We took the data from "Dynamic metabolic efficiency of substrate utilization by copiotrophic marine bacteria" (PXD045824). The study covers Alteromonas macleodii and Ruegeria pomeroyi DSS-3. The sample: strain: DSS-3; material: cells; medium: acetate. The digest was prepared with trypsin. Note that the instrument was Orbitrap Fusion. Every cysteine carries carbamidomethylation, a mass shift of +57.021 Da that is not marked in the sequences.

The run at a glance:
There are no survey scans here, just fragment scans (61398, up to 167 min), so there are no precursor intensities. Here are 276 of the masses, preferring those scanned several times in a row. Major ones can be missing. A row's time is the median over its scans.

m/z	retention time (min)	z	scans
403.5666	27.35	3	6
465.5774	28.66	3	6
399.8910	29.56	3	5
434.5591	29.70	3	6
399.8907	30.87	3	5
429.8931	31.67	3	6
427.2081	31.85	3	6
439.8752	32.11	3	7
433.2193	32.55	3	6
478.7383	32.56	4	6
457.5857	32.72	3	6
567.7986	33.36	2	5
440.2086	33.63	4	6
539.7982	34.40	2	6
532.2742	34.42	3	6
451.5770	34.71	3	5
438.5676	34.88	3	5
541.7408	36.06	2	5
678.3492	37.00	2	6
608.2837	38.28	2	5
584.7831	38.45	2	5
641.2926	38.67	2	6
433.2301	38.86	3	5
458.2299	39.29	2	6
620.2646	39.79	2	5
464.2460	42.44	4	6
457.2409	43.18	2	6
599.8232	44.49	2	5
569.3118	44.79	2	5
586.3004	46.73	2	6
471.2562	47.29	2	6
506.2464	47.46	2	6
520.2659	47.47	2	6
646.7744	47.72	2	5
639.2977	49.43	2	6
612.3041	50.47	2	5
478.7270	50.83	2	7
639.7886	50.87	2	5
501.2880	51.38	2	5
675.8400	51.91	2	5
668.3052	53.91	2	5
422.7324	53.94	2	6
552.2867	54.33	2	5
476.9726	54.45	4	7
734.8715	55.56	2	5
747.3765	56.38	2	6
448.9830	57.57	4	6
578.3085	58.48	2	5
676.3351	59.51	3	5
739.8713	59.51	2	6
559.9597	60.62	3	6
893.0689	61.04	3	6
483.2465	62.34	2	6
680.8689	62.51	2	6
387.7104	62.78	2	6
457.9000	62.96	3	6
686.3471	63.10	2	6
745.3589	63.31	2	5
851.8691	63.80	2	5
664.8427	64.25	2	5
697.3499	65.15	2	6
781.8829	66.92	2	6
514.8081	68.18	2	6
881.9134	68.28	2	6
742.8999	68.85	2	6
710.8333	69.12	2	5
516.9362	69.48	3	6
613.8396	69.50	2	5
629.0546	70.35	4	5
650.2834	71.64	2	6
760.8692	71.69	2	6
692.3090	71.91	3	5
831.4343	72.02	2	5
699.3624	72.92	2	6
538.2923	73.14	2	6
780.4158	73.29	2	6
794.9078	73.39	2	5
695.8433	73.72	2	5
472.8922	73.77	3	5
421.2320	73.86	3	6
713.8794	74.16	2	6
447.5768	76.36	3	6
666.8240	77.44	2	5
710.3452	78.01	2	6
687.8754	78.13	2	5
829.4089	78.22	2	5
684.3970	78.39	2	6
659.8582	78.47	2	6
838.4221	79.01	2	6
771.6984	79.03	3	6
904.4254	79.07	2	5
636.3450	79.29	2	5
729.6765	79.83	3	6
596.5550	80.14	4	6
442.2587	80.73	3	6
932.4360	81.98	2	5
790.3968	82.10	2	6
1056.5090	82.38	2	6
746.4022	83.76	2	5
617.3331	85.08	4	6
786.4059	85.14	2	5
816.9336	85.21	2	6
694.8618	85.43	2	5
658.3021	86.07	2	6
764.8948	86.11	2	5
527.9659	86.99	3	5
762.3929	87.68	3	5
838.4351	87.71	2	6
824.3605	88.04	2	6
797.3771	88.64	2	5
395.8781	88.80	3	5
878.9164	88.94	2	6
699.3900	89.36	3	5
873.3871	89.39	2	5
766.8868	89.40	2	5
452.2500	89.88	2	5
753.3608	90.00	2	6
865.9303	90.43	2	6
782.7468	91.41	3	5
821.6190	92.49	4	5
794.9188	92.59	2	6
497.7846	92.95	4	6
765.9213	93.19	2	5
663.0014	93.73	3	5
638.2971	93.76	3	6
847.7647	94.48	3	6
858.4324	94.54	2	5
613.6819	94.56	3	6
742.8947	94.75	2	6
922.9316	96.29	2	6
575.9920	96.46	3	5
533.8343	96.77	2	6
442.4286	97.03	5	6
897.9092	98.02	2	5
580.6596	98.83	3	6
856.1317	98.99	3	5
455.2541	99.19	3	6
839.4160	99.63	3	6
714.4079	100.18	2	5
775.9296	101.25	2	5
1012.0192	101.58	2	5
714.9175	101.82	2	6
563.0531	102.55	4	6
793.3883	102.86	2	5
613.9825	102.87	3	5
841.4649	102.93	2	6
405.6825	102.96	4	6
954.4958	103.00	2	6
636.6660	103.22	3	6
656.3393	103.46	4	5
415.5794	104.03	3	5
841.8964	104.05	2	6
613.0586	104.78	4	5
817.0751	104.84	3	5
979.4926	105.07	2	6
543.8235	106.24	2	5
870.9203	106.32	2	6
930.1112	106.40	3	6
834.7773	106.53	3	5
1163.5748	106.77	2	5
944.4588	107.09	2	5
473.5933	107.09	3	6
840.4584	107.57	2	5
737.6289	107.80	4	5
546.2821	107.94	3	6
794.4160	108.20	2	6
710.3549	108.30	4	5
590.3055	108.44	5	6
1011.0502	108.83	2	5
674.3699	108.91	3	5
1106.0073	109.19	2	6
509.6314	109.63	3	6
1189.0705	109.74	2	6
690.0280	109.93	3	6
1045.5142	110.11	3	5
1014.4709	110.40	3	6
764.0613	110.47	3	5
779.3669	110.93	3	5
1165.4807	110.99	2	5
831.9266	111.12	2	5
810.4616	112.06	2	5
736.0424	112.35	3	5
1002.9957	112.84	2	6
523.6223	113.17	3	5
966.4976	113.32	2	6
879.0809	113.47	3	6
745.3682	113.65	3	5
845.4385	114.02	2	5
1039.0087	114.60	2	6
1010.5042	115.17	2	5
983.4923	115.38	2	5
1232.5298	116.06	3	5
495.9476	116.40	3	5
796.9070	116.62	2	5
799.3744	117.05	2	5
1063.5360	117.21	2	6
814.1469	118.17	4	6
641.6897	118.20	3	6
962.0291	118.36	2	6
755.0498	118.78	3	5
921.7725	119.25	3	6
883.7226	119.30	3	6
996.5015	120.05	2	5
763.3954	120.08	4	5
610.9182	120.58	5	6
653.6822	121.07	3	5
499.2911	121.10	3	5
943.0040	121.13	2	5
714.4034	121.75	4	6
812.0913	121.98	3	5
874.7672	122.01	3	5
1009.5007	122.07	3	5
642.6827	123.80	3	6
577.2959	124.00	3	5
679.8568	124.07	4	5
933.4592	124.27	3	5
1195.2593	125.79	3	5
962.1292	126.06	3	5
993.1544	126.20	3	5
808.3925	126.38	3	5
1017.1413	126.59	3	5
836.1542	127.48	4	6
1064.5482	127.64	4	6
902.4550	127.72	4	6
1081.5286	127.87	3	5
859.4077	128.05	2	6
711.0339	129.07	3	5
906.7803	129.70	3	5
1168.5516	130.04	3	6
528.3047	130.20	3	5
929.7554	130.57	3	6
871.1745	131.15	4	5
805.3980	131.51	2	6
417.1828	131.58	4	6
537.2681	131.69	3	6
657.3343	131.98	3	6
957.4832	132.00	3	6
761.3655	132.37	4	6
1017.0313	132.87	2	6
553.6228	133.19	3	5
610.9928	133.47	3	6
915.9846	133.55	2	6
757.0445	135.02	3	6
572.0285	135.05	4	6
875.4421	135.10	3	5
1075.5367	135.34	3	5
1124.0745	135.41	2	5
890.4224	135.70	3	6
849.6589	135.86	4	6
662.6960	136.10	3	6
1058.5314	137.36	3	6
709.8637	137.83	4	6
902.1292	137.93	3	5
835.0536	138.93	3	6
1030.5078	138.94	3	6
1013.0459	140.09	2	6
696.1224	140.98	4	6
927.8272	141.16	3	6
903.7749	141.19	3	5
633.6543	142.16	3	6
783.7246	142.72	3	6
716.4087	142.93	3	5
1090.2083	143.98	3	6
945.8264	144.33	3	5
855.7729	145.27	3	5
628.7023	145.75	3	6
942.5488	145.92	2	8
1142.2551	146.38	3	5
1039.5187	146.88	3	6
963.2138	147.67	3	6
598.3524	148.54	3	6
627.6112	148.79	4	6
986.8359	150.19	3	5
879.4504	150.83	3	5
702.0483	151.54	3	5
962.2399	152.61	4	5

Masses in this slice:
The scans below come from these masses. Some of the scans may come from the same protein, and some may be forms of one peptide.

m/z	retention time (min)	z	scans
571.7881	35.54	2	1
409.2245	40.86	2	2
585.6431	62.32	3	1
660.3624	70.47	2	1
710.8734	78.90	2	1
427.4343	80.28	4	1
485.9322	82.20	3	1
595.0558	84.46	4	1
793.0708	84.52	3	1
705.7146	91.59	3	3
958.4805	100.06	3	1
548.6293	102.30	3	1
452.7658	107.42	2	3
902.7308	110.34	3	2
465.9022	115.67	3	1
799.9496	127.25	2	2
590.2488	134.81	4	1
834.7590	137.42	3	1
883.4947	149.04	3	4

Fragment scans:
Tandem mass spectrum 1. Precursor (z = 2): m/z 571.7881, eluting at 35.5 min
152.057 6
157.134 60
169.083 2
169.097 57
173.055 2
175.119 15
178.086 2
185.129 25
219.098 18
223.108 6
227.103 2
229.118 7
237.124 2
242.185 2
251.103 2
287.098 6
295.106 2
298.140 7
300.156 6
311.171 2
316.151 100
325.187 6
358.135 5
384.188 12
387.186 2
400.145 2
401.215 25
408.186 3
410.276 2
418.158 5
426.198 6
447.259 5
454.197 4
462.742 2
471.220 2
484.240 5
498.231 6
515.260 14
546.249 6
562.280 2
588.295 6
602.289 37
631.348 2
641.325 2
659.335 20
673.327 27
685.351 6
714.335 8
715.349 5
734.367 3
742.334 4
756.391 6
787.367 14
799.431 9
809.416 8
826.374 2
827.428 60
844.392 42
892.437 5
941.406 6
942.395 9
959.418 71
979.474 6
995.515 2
What each peak is:
219.098,y2 +AE
316.151,y3 +P
387.186,y4 +A
484.240,y5 +P
242.185,b2 +IK
588.295,b6
659.335,b7 +A
756.391,b8 +P
827.428,b9 +A
462.742,b10^2+ +P
995.515,b11 +A
298.140,y3-H2O
641.325,b7-H2O
809.416,b9-H2O
799.431,a9
Sequence: IKGSSDAPAPAE
Certainty: 0.99
Probable co-eluting peptide: ALDGNASNPER (2+), giving y1 175.119, b2 185.129, b3 300.156, y3 401.215, b5 471.220, y4 515.260, y5 602.289, y6 673.327, y7 787.367, y8 844.392, y9 959.418

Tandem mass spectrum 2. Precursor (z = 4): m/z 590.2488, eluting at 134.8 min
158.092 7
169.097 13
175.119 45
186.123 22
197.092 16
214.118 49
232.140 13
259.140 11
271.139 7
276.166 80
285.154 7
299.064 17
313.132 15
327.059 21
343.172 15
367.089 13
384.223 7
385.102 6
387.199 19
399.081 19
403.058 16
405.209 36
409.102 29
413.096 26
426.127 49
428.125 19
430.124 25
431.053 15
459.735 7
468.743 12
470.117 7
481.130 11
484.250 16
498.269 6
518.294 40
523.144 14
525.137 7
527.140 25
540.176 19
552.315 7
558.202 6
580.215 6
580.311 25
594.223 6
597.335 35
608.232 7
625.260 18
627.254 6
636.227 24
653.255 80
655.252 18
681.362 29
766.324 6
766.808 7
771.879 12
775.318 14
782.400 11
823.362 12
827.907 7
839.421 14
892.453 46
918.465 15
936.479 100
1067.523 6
What each peak is: -
Sequence: no peptide assigned

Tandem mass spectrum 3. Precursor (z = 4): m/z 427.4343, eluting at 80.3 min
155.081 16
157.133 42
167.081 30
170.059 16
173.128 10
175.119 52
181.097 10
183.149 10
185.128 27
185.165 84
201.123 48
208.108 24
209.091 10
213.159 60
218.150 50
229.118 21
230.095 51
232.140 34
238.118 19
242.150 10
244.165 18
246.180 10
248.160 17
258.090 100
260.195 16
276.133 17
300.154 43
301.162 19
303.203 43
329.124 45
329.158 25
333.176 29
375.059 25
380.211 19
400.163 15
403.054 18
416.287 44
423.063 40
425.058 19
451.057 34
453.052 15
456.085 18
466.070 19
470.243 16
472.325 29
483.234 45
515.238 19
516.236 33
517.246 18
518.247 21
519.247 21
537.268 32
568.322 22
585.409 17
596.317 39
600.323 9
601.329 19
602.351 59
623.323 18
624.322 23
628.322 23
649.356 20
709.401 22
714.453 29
What each peak is: -
Sequence: unassigned

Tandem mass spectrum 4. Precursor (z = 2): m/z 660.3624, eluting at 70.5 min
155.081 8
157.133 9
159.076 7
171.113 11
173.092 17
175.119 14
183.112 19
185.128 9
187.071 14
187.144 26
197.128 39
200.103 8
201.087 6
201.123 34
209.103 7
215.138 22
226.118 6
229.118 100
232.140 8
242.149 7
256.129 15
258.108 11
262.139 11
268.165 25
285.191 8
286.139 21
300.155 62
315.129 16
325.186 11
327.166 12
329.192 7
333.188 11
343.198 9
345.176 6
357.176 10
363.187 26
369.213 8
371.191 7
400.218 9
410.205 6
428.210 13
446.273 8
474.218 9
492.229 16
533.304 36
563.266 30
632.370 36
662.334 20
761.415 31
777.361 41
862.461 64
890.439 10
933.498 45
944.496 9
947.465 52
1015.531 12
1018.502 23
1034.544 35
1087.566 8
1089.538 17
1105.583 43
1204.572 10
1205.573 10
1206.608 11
What each peak is:
175.119,y1 +R
232.140,y2 +G
333.188,y3 +T
446.273,y4 +L
533.304,y5 +S
632.370,y6 +V
761.415,y7 +E
862.461,y8 +T
933.498,y9 +A
1034.544,y10 +T
1105.583,y11 +A
215.138,b2 +LT
1087.566,y11-H2O
197.128,b2-H2O
268.165,b3-H2O
369.213,b4-H2O
187.144,a2
345.176,int(TATA)
Sequence: LTATATEVSLTGR
Certainty: 0.99
Probable co-eluting peptide: LDAAGIDVAETDK (2+), giving b2 229.118, y2 262.139, b3 300.155, y3 363.187, b4 371.191, b5 428.210, y4 492.229, y5 563.266, y6 662.334, y7 777.361, y9 947.465, y10 1018.502, y11 1089.538, y12 1204.572

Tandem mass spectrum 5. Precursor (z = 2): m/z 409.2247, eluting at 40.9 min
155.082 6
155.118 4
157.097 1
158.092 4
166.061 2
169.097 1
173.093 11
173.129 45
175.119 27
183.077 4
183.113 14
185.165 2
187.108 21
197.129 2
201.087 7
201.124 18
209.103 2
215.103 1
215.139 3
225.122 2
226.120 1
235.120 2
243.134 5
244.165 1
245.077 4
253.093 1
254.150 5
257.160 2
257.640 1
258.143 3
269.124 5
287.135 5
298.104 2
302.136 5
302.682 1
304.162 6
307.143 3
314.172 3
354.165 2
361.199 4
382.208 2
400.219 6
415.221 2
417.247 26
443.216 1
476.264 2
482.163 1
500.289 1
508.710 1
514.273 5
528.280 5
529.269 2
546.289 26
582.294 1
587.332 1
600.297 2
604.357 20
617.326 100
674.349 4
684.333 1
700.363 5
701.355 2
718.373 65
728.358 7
What each peak is:
175.119,y1 +R
304.162,y2 +E
417.247,y3 +L
546.289,y4 +E
617.326,y5 +A
718.373,y6 +T
201.124,b2 +VT
158.092,y1-NH3
287.135,y2-NH3
528.280,y4-H2O
600.297,y5-NH3
700.363,y6-H2O
183.113,b2-H2O
254.150,b3-H2O
173.129,a2
244.165,a3
400.219,p-H2O^2+
155.082,int(TA-H2O)
173.093,int(TA)
183.077,int(AE-H2O)
201.087,int(AE)
215.139,int(EL-CO)
225.122,int(EL-H2O)
243.134,int(EL)
302.136,int(TAE)
314.172,int(AEL)
415.221,int(TAEL)
443.216,int(AELE)
Sequence: VTAELER
Certainty: 0.99

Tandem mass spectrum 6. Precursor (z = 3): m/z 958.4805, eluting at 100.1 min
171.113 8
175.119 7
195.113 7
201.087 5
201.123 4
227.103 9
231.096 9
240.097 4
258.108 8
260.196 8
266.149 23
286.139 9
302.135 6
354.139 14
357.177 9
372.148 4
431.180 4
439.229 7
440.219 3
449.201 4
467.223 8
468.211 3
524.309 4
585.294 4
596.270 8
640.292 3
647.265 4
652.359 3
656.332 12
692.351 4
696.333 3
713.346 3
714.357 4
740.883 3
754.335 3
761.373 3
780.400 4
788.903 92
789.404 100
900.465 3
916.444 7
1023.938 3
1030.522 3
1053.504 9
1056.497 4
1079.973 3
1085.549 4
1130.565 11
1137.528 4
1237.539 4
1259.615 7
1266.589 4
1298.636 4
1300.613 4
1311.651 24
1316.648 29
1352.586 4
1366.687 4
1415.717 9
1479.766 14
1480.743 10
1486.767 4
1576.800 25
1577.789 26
What each peak is:
260.196,y2 +IK
524.309,y4 +YT
652.359,y5 +Q
900.465,y7 +TF
1085.549,y9 +GQ
1311.651,y11 +PE
656.332,y11^2+
1479.766,y13 +PA
1576.800,y14 +P
788.903,y14^2+
1130.565,y22^2+
258.108,b2 +EQ
372.148,b3 +N
713.346,b6 +LEV
1056.497,b10
780.400,y14-NH3^2+
240.097,b2-H2O
354.139,b3-H2O
467.223,b4-H2O
468.211,b4-NH3
596.270,b5-H2O
696.333,b6-NH3
171.113,int(IG)
195.113,int(PP)
227.103,int(PE)
266.149,int(APP)
357.177,int(NLE)
789.404,y14^2+ 13C
Sequence: EQNLEVSAGQIGAPPAPEGQTFQYTIK
Certainty: 0.99
Probable co-eluting peptide: TEAEAVGETLNEAQDLAR (2+), giving y1 175.119, b2 231.096, b3 302.135, y8 916.444, y11 1259.615, y12 1316.648, y13 1415.717

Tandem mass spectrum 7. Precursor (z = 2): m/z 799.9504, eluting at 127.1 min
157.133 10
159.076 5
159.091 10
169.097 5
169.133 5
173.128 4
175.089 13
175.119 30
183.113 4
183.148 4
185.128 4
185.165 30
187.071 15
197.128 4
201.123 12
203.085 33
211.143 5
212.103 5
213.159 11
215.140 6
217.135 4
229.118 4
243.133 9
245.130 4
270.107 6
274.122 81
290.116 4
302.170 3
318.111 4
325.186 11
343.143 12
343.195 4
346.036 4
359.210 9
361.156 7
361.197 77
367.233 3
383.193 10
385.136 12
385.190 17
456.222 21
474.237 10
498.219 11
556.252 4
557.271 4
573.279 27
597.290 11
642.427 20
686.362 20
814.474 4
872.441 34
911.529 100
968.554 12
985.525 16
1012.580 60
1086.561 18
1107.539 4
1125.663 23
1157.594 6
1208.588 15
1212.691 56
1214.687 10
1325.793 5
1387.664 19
What each peak is:
175.119,y1 +R
642.427,y6
814.474,y8 +GD
911.529,y9 +P
1012.580,y10 +T
1125.663,y11 +I
1212.691,y12 +S
1325.793,y13 +L
203.085,b2 +MA
274.122,b3 +A
474.237,b5 +LS
456.222,b5-H2O
175.089,a2
157.133,int(AL-CO)
173.128,int(LS-CO)
183.113,int(LS-H2O)
185.128,int(AL)
197.128,int(IT-H2O)
201.123,int(LS)
215.140,int(IT)
229.118,int(DL)
270.107,int(PGD)
302.170,int(SIT)
343.195,int(AALS)
383.193,int(PGDL)
Sequence: MAALSITPGDLIAAVR
Certainty: 0.99
Probable co-eluting peptide: IVDDATLWLPDWR (2+), giving b2 213.159, y2 361.197, y4 573.279, y5 686.362, y6 872.441, y7 985.525, y11 1387.664

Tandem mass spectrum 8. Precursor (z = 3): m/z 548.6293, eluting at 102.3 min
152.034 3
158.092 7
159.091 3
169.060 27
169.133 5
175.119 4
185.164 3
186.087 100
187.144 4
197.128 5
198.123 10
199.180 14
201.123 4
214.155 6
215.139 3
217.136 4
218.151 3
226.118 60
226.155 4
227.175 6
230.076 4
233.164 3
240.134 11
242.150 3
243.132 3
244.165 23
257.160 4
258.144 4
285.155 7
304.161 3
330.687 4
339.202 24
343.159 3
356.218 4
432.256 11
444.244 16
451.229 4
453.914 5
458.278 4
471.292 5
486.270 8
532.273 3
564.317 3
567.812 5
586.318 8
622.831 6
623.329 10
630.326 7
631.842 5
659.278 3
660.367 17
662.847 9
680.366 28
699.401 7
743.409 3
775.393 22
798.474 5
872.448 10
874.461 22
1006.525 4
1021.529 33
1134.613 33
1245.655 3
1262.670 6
What each peak is:
432.256,y3 +REK
660.367,y5 +LD
330.687,y5^2+
775.393,y6 +D
874.461,y7 +V
1021.529,y8 +F
1134.613,y9 +L
567.812,y9^2+
1262.670,y10 +Q
631.842,y10^2+
680.366,y11^2+ +P
453.914,y11^3+
186.087,b2 +AN
285.155,b3 +V
258.144,y2-H2O
1245.655,y10-NH3
622.831,y10-H2O^2+
623.329,y10-NH3^2+
169.060,b2-NH3
158.092,a2
257.160,a3
169.133,int(VP-CO)
197.128,int(VP)
198.123,int(PQ-CO)
214.155,int(QL-CO)
226.118,int(PQ)
242.150,int(QL)
339.202,int(PQL)
486.270,int(PQLF)
Sequence: ANVPQLFVDLDREK
Certainty: 0.99

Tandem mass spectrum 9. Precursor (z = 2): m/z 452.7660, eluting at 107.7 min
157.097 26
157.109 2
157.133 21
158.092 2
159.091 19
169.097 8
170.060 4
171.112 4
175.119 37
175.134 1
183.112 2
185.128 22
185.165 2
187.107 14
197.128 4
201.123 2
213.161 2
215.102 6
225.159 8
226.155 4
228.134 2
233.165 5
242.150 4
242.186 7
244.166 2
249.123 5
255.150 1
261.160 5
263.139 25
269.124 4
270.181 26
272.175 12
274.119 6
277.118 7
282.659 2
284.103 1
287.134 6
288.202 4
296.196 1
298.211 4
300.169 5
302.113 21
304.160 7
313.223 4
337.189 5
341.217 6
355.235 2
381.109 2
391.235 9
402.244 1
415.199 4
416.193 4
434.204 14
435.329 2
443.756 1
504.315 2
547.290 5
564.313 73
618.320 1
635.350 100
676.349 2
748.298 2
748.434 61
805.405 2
What each peak is:
175.119,y1 +R
304.160,y2 +E
564.313,y4 +LF
282.659,y4^2+
635.350,y5 +A
748.434,y6 +L
157.097,b2 +GV
270.181,b3 +L
341.217,b4 +A
157.109,y1-H2O
158.092,y1-NH3
287.134,y2-NH3
434.204,y3-NH3
547.290,y4-NH3
618.320,y5-NH3
242.186,a3
313.223,a4
443.756,p-H2O^2+
157.133,int(LA-CO)
185.128,int(LA)
185.165,int(VL-CO)
213.161,int(VL)
233.165,int(LF-CO)
249.123,int(FE-CO)
261.160,int(LF)
277.118,int(FE)
298.211,int(LAL)
Sequence: GVLALFER
Certainty: 0.99

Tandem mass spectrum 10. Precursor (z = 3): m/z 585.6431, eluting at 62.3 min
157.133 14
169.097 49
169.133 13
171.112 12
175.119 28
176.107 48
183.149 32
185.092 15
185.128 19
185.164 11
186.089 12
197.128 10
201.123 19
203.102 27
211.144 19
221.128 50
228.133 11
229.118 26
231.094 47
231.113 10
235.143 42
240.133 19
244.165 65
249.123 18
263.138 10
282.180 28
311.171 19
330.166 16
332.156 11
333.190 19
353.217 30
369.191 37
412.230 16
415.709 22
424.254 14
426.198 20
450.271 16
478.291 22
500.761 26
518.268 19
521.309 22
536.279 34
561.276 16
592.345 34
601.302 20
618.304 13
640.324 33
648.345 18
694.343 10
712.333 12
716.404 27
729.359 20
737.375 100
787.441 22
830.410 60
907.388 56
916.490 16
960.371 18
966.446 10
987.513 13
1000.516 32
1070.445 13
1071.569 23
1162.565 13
What each peak is: -
Sequence: unknown
A peptide near this m/z would explain some peaks: APAPIAAPVNDPPMHGAK (3+), giving b2 169.097, b3 240.133, y4 412.230, b5 450.271, b6 521.309, b7 592.345, y6 640.324, y7 737.375, y9 966.446, y11 1162.565

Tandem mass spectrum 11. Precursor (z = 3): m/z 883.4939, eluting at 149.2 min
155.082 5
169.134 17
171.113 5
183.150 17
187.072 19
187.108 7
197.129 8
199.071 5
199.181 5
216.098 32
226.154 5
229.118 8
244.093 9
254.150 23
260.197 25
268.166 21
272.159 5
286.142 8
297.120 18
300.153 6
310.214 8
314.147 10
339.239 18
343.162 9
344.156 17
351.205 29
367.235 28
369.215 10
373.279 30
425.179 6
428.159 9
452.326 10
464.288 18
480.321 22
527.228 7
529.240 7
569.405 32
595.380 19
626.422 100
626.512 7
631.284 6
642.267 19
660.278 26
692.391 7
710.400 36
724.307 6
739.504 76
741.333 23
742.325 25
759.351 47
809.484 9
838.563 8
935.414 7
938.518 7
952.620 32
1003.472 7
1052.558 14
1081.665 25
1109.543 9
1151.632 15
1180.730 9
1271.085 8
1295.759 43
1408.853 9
What each peak is:
260.197,y2 +LK
373.279,y3 +L
569.405,y5 +PV
626.422,y6 +G
739.504,y7 +L
838.563,y8 +V
952.620,y9 +N
1081.665,y10 +E
1180.730,y11 +V
1295.759,y12 +D
1408.853,y13 +I
216.098,b2 +SQ
344.156,b3 +Q
529.240,b5 +GQ
660.278,b6 +M
759.351,b7 +V
199.071,b2-NH3
642.267,b6-H2O
741.333,b7-H2O
742.325,b7-NH3
1109.543,b11-H2O
155.082,int(GP)
169.134,int(VP-CO)
171.113,int(LG)
197.129,int(VP)
229.118,int(ID)
244.093,int(EN)
254.150,int(GPV)
268.166,int(PLG)
272.159,int(LGT)
310.214,int(VPL)
314.147,int(QQG)
343.162,int(VEN)
367.235,int(VPLG)
369.215,int(PLGT)
595.380,int(PLGTLI)
Sequence: SQQGQMVPLGTLIDVENVLGPVLLK
Certainty: 0.99

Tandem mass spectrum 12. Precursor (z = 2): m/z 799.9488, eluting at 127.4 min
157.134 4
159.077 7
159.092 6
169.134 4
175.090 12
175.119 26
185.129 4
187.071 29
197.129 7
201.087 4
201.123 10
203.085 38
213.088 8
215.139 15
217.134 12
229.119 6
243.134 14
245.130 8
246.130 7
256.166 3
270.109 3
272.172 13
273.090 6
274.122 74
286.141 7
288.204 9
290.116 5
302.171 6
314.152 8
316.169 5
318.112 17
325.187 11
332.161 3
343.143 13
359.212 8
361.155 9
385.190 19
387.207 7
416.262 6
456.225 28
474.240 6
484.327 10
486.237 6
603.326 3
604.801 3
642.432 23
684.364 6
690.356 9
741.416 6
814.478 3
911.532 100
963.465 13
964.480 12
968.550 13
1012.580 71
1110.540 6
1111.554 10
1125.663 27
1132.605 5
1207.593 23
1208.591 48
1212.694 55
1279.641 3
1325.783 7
The same precursor as scan 7 and at about the same time. Recurring here: that scan's y1, y6, y8, y9, y10, y11, y12 and y13.
What each peak is:
175.119,y1 +R
416.262,y4 +AAV
642.432,y6 +LI
814.478,y8 +GD
911.532,y9 +P
1012.580,y10 +T
1125.663,y11 +I
1212.694,y12 +S
1325.783,y13 +L
203.085,b2 +MA
274.122,b3 +A
387.207,b4 +L
474.240,b5 +S
456.225,b5-H2O
175.090,a2
246.130,a3
359.212,a4
157.134,int(AL-CO)
185.129,int(AL)
197.129,int(IT-H2O)
201.123,int(LS)
215.139,int(IT)
229.119,int(DL)
256.166,int(AAL)
270.109,int(PGD)
286.141,int(GDL)
302.171,int(SIT)
Sequence: MAALSITPGDLIAAVR
Certainty: 0.99
Probable co-eluting peptide: GEMAPFSWSWELR (2+), giving b2 187.071, y2 288.204, b3 318.112, y4 603.326, y5 690.356, y7 963.465, y8 1110.540, y9 1207.593

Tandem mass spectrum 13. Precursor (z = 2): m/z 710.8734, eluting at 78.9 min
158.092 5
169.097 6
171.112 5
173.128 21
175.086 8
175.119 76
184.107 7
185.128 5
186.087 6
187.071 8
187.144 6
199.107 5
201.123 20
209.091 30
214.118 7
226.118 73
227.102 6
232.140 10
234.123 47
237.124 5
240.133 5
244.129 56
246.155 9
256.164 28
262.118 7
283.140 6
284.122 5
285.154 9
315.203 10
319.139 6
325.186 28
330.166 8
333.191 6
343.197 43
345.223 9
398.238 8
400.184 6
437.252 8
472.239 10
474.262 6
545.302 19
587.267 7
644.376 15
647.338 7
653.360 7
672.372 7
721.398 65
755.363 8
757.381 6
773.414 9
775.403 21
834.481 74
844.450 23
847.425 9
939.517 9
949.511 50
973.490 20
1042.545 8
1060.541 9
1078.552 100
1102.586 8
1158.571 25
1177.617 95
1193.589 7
What each peak is:
175.119,y1 +R
437.252,y3 +YV
721.398,y6 +GNL
834.481,y7 +I
949.511,y8 +D
1078.552,y9 +E
1177.617,y10 +V
653.360,y11^2+ +K
244.129,b2 +DK
343.197,b3 +V
472.239,b4 +E
587.267,b5 +D
158.092,y1-NH3
1060.541,y9-H2O
226.118,b2-H2O
227.102,b2-NH3
325.186,b3-H2O
315.203,a3
171.112,int(IG)
285.154,int(IGN)
398.238,int(IGNL)
400.184,int(DIGN)
Sequence: DKVEDIGNLYVR
Certainty: 0.99
Probable co-eluting peptide: NFGQEAEVAEIGR (2+), giving y2 232.140, b2 262.118, b3 319.139, y3 345.223, y5 545.302, y6 644.376, y7 773.414, y8 844.450, y9 973.490, y11 1158.571

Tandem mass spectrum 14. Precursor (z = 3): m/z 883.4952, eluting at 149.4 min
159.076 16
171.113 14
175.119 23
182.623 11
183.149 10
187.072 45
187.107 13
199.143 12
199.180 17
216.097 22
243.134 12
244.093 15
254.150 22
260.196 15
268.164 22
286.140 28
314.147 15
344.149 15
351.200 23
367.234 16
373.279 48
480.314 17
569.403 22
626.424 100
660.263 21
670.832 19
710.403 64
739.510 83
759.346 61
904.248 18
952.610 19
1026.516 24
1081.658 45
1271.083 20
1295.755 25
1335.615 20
Same precursor as scan 11 and at about the same time. Recurring here: scan 11's y2, y3, y5, y6, y7, y9, y10 and y12.
What each peak is:
260.196,y2 +LK
373.279,y3 +L
569.403,y5 +PV
626.424,y6 +G
739.510,y7 +L
952.610,y9 +NV
1081.658,y10 +E
1295.755,y12 +DV
216.097,b2 +SQ
759.346,b7
1026.516,b10 +PLG
159.076,int(GT)
171.113,int(LG)
244.093,int(EN)
254.150,int(GPV)
268.164,int(PLG)
314.147,int(QQG)
367.234,int(VPLG)
Sequence: SQQGQMVPLGTLIDVENVLGPVLLK
Certainty: 0.90

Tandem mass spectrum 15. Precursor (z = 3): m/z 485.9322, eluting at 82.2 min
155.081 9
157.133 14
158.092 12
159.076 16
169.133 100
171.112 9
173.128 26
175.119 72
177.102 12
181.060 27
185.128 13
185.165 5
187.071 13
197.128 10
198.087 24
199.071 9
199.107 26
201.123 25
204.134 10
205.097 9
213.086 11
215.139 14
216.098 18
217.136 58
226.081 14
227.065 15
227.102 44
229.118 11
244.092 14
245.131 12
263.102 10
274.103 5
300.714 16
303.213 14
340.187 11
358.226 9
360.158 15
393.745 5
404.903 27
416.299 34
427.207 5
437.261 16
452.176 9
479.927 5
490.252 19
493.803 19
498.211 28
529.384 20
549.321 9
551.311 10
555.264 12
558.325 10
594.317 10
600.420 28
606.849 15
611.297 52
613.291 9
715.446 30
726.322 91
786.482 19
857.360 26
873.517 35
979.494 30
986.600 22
What each peak is:
175.119,y1 +R
303.213,y2 +K
416.299,y3 +L
529.384,y4 +L
600.420,y5 +A
300.714,y5^2+
715.446,y6 +D
358.226,y6^2+
786.482,y7 +A
393.745,y7^2+
873.517,y8 +S
437.261,y8^2+
986.600,y9 +L
493.803,y9^2+
558.325,y10^2+ +E
606.849,y11^2+ +P
404.903,y11^3+
244.092,b2 +QD
158.092,y1-NH3
549.321,y10-H2O^2+
226.081,b2-H2O
227.065,b2-NH3
452.176,b4-H2O
216.098,a2
479.927,p-H2O^3+
274.103,int(SAD)
340.187,int(PEL)
Sequence: QDPELSADALLKR
Certainty: 0.99

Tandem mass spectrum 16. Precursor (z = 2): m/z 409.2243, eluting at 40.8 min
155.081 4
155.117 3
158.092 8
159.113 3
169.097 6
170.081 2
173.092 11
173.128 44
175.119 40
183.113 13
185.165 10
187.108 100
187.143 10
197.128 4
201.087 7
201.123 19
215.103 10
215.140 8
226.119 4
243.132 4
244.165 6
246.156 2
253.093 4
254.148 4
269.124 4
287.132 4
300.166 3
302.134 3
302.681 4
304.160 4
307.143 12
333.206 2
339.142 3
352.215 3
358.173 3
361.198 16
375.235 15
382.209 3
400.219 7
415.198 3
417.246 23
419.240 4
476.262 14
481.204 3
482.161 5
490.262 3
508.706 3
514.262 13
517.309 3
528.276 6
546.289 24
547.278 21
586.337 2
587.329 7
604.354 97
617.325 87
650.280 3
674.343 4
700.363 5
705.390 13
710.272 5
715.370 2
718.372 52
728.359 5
Same precursor as scan 5 and at about the same time. The peaks in common include scan 5's b2, y1, y2, y3, y4, y5 and y6.
What each peak is:
175.119,y1 +R
304.160,y2 +E
417.246,y3 +L
546.289,y4 +E
617.325,y5 +A
718.372,y6 +T
201.123,b2 +VT
158.092,y1-NH3
287.132,y2-NH3
528.276,y4-H2O
700.363,y6-H2O
183.113,b2-H2O
254.148,b3-H2O
173.128,a2
244.165,a3
400.219,p-H2O^2+
155.081,int(TA-H2O)
173.092,int(TA)
201.087,int(AE)
215.140,int(EL-CO)
243.132,int(EL)
302.134,int(TAE)
Sequence: VTAELER
Certainty: 0.99
Probable co-eluting peptide: NKDVGPAGDSLR (3+), giving b3 358.173, y3 375.235, y4 490.262, b5 514.262, y7 715.370

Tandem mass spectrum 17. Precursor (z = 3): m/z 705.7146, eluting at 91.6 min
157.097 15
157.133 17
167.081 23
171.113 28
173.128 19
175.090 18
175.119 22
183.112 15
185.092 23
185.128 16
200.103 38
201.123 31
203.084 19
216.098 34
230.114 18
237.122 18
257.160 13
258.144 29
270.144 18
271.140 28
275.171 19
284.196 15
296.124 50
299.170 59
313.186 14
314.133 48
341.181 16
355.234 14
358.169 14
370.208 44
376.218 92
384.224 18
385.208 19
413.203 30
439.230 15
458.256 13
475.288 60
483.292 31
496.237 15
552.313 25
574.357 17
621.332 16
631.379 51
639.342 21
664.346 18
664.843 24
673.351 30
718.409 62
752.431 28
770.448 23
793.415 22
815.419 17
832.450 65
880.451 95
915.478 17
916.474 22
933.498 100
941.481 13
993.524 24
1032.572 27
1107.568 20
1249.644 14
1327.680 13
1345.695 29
What each peak is:
275.171,y2 +QK
376.218,y3 +T
475.288,y4 +V
574.357,y5 +V
631.379,y6 +G
718.409,y7 +S
832.450,y8 +N
933.498,y9 +T
1032.572,y10 +V
1345.695,y13 +PSE
673.351,y13^2+
171.113,b2 +VA
299.170,b3 +Q
370.208,b4 +A
483.292,b5 +L
770.448,b8 +SSL
257.160,y2-H2O
258.144,y2-NH3
458.256,y4-NH3
815.419,y8-NH3
916.474,y9-NH3
1327.680,y13-H2O
664.346,y13-H2O^2+
664.843,y13-NH3^2+
552.313,b6-H2O
639.342,b7-H2O
752.431,b8-H2O
157.097,int(GV)
157.133,int(AL-CO)
167.081,int(PS-H2O)
173.128,int(LS-CO)
183.112,int(LS-H2O)
185.092,int(PS)
185.128,int(AL)
200.103,int(AQ)
201.123,int(LS)
216.098,int(TN)
230.114,int(TQ)
271.140,int(AQA)
296.124,int(PSE-H2O)
313.186,int(QAL)
314.133,int(PSE)
358.169,int(NSGV)
384.224,int(AQAL)
385.208,int(SSLP)
413.203,int(PSEV)
Sequence: VAQALSSLPSEVTNSGVVTQK
Certainty: 0.99

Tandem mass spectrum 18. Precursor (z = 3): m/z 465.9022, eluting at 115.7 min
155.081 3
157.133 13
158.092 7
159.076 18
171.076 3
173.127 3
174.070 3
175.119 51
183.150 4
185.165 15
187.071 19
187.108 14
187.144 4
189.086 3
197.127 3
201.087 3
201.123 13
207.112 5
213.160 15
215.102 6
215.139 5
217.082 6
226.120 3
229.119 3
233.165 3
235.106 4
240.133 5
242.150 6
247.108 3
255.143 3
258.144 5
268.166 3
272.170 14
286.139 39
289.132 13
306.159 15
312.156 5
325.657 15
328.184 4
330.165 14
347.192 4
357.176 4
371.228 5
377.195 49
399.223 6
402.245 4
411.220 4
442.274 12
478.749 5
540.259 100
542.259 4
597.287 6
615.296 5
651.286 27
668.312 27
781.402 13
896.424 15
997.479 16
What each peak is:
175.119,y1 +R
306.159,y2 +M
377.195,y3 +A
540.259,y4 +Y
668.312,y5 +Q
781.402,y6 +L
896.424,y7 +D
997.479,y8 +T
187.071,b2 +AD
286.139,b3 +V
399.223,b4 +L
615.296,b6 +TD
158.092,y1-NH3
289.132,y2-NH3
651.286,y5-NH3
597.287,b6-H2O
159.076,a2
258.144,a3
371.228,a4
185.165,int(VL-CO)
187.108,int(DV-CO)
187.144,int(LT-CO)
189.086,int(TD-CO)
197.127,int(LT-H2O)
201.123,int(DL-CO)
207.112,int(YA-CO)
213.160,int(VL)
215.102,int(DV)
215.139,int(LT)
217.082,int(TD)
229.119,int(DL)
235.106,int(YA)
242.150,int(LQ)
312.156,int(LTD-H2O)
328.184,int(DVL)
330.165,int(LTD)
357.176,int(DLQ)
Sequence: ADVLTDLQYAMR
Certainty: 0.99

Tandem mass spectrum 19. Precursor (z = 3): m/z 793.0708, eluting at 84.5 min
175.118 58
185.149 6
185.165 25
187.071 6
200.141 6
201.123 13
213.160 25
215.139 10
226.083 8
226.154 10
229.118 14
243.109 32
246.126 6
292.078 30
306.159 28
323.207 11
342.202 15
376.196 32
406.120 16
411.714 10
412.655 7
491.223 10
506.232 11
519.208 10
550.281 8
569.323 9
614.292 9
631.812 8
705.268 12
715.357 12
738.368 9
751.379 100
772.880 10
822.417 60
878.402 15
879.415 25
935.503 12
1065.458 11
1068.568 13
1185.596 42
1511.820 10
What each peak is:
175.118,y1 +R
751.379,y7
376.196,y7^2+
822.417,y8 +A
411.714,y8^2+
935.503,y9 +I
1185.596,y11 +SY
243.109,b2 +NQ
226.083,b2-NH3
631.812,b12-NH3^2+
185.165,int(VI-CO)
201.123,int(TV)
213.160,int(VI)
Sequence: NQSTVAQHNVISYIAPGHLGDR
Certainty: 0.90

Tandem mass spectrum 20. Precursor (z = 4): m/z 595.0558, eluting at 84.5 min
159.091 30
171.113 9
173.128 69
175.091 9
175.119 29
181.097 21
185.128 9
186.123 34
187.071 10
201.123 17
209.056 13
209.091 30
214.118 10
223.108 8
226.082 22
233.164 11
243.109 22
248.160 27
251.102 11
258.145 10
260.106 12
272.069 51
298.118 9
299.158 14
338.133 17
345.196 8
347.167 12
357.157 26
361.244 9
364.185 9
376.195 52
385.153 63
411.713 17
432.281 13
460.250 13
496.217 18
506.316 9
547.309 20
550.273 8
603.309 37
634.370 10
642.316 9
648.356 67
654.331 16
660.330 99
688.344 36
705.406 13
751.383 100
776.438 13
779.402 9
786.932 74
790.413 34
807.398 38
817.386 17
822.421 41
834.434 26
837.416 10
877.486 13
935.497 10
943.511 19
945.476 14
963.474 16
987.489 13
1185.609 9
Same neutral mass as scan 19, in a different charge state and at about the same time. The peaks in common include scan 19's b2, y1, y7, y7^2+, y8, y8^2+, y9 and y11.
What each peak is:
175.119,y1 +R
347.167,y3 +GD
460.250,y4 +L
299.158,y5^2+ +H
654.331,y6 +G
751.383,y7 +P
376.195,y7^2+
822.421,y8 +A
411.713,y8^2+
935.497,y9 +I
1185.609,y11 +SY
243.109,b2 +NQ
226.082,b2-NH3
364.185,int(ISY)
Sequence: NQSTVAQHNVISYIAPGHLGDR
Certainty: 0.90
Probable co-eluting peptide: AMGIEPGDMIR (2+), giving b3 260.106, y6 688.344, y7 817.386, y9 987.489

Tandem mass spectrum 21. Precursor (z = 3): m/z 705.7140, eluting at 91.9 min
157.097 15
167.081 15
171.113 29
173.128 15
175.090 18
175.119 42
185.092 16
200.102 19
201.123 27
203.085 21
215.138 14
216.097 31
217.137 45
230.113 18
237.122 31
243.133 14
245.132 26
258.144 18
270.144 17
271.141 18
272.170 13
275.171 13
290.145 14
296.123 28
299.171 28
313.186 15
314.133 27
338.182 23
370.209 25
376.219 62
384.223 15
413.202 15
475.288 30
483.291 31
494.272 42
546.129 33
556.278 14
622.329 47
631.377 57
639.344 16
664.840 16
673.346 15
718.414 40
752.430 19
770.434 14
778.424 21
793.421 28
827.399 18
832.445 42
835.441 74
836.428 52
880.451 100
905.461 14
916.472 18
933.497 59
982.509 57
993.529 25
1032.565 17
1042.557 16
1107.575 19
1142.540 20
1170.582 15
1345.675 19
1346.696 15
The same precursor as scan 17 and at about the same time. Recurring here: that scan's y3, y4, y6, y7, y8, y9, y10 and y13^2+.
What each peak is:
275.171,y2 +QK
376.219,y3 +T
475.288,y4 +V
631.377,y6 +GV
718.414,y7 +S
832.445,y8 +N
933.497,y9 +T
1032.565,y10 +V
673.346,y13^2+ +PSE
171.113,b2 +VA
299.171,b3 +Q
370.209,b4 +A
483.291,b5 +L
770.434,b8 +SSL
258.144,y2-NH3
916.472,y9-NH3
664.840,y13-NH3^2+
639.344,b7-H2O
752.430,b8-H2O
271.141,int(AQA)
296.123,int(PSE-H2O)
313.186,int(QAL)
314.133,int(PSE)
384.223,int(AQAL)
413.202,int(PSEV)
Sequence: VAQALSSLPSEVTNSGVVTQK
Certainty: 0.99
Probable co-eluting peptide: MIETVSENACFGGVQGVYR (3+), giving y1 175.119, b2 245.132, y2 338.182, y4 494.272, y5 622.329, y7 778.424, y8 835.441, y9 982.509, y10 1142.540

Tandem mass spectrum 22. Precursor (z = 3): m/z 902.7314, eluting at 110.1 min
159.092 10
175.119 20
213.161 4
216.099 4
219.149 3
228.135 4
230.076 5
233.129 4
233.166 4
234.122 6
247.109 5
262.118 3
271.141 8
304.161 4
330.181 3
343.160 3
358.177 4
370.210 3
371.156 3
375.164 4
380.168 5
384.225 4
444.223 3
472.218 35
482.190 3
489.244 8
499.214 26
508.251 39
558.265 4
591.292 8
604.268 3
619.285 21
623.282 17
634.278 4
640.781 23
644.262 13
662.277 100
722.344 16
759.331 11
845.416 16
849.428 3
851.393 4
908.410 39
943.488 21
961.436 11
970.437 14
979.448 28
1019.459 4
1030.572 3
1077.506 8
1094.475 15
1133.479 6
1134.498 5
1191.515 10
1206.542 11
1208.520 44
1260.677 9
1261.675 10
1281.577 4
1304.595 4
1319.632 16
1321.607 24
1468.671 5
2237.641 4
What each peak is: -
Sequence: no peptide assigned
A peptide near this m/z would explain some peaks: VLNGVLETMGLADEGQR (2+), giving y1 175.119, b2 213.161, b4 384.225, y4 489.244, y5 604.268, y8 845.416, y10 1077.506, y11 1206.542, y12 1319.632

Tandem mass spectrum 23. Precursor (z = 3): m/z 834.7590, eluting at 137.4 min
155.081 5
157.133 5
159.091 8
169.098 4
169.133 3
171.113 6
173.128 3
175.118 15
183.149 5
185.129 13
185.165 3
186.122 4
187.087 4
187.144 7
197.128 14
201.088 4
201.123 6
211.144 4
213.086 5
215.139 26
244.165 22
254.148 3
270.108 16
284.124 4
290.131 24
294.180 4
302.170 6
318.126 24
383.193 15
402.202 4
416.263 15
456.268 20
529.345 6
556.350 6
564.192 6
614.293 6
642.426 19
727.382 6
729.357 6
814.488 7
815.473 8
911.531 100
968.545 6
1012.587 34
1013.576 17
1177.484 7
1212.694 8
Relative to scan 7, the neutral mass is about 903.37 Da heavier. Recurring here: scan 7's y1, y6, y8, y9, y10 and y12. Shifted by that mass: that scan's b3 to 1177.484 (b10 here).
What each peak is:
175.118,y1 +R
416.263,y4 +AAV
529.345,y5 +I
642.426,y6 +L
814.488,y8 +GD
911.531,y9 +P
456.268,y9^2+
1012.587,y10 +T
1212.694,y12 +SI
318.126,b2 +MW
564.192,b4 +MD
1177.484,b10
290.131,a2
155.081,int(PG)
157.133,int(AL-CO)
171.113,int(AV)
173.128,int(LS-CO)
185.129,int(AL)
187.144,int(IT-CO)
197.128,int(IT-H2O)
201.123,int(LS)
213.086,int(DP)
215.139,int(IT)
270.108,int(PGD)
302.170,int(SIT)
383.193,int(PGDL)
614.293,int(PDKMAA)
159.091,imm W
Sequence: MWMDPDKMAALSITPGDLIAAVR
Certainty: 0.99

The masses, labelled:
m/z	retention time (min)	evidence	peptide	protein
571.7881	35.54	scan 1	IKGSSDAPAPAE	Efflux pump membrane transporter (Q5LTL7)
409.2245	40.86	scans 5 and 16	VTAELER	Efflux pump membrane transporter (Q5LTL7)
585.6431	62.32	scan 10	unassigned	-
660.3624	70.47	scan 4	LTATATEVSLTGR	paaD
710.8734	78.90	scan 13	DKVEDIGNLYVR	Efflux pump membrane transporter (Q5LTL7)
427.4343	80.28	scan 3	unassigned	-
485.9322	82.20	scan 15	QDPELSADALLKR	Efflux pump membrane transporter (Q5LTL7)
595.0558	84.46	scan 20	NQSTVAQHNVISYIAPGHLGDR	paaD
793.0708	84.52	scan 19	NQSTVAQHNVISYIAPGHLGDR	paaD
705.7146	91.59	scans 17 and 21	VAQALSSLPSEVTNSGVVTQK	Efflux pump membrane transporter (Q5LTL7)
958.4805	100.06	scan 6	EQNLEVSAGQIGAPPAPEGQTFQYTIK	Efflux pump membrane transporter (Q5LTL7)
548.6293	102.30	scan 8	ANVPQLFVDLDREK	Efflux pump membrane transporter (Q5LTL7)
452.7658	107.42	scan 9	GVLALFER	Efflux pump membrane transporter (Q5LTL7)
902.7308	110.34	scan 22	unassigned	-
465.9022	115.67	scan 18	ADVLTDLQYAMR	Efflux pump membrane transporter (Q5LTL7)
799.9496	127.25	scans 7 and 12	MAALSITPGDLIAAVR	Efflux pump membrane transporter (Q5LTL7)
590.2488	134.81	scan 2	unassigned	-
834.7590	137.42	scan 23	MWMDPDKMAALSITPGDLIAAVR	Efflux pump membrane transporter (Q5LTL7)
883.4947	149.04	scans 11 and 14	SQQGQMVPLGTLIDVENVLGPVLLK	Efflux pump membrane transporter (Q5LTL7)

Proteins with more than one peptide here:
- Scans 1, 5, 6, 7, 8, 9, 11, 12, 13, 14, 15, 16, 17, 18, 21 and 23: 12 peptides of Efflux pump membrane transporter (SPO1397, Q5LTL7). These scans cover residues 112-132, 176-237, 308-314, 508-515, 634-646, 717-730, 776-812 and 1031-1042 of its 1042 residues.
- Scans 4, 19 and 20: 2 peptides of Phenylacetic acid degradation protein PaaD (paaD, Q5LVG1). These scans cover residues 74-108 of its 142 residues.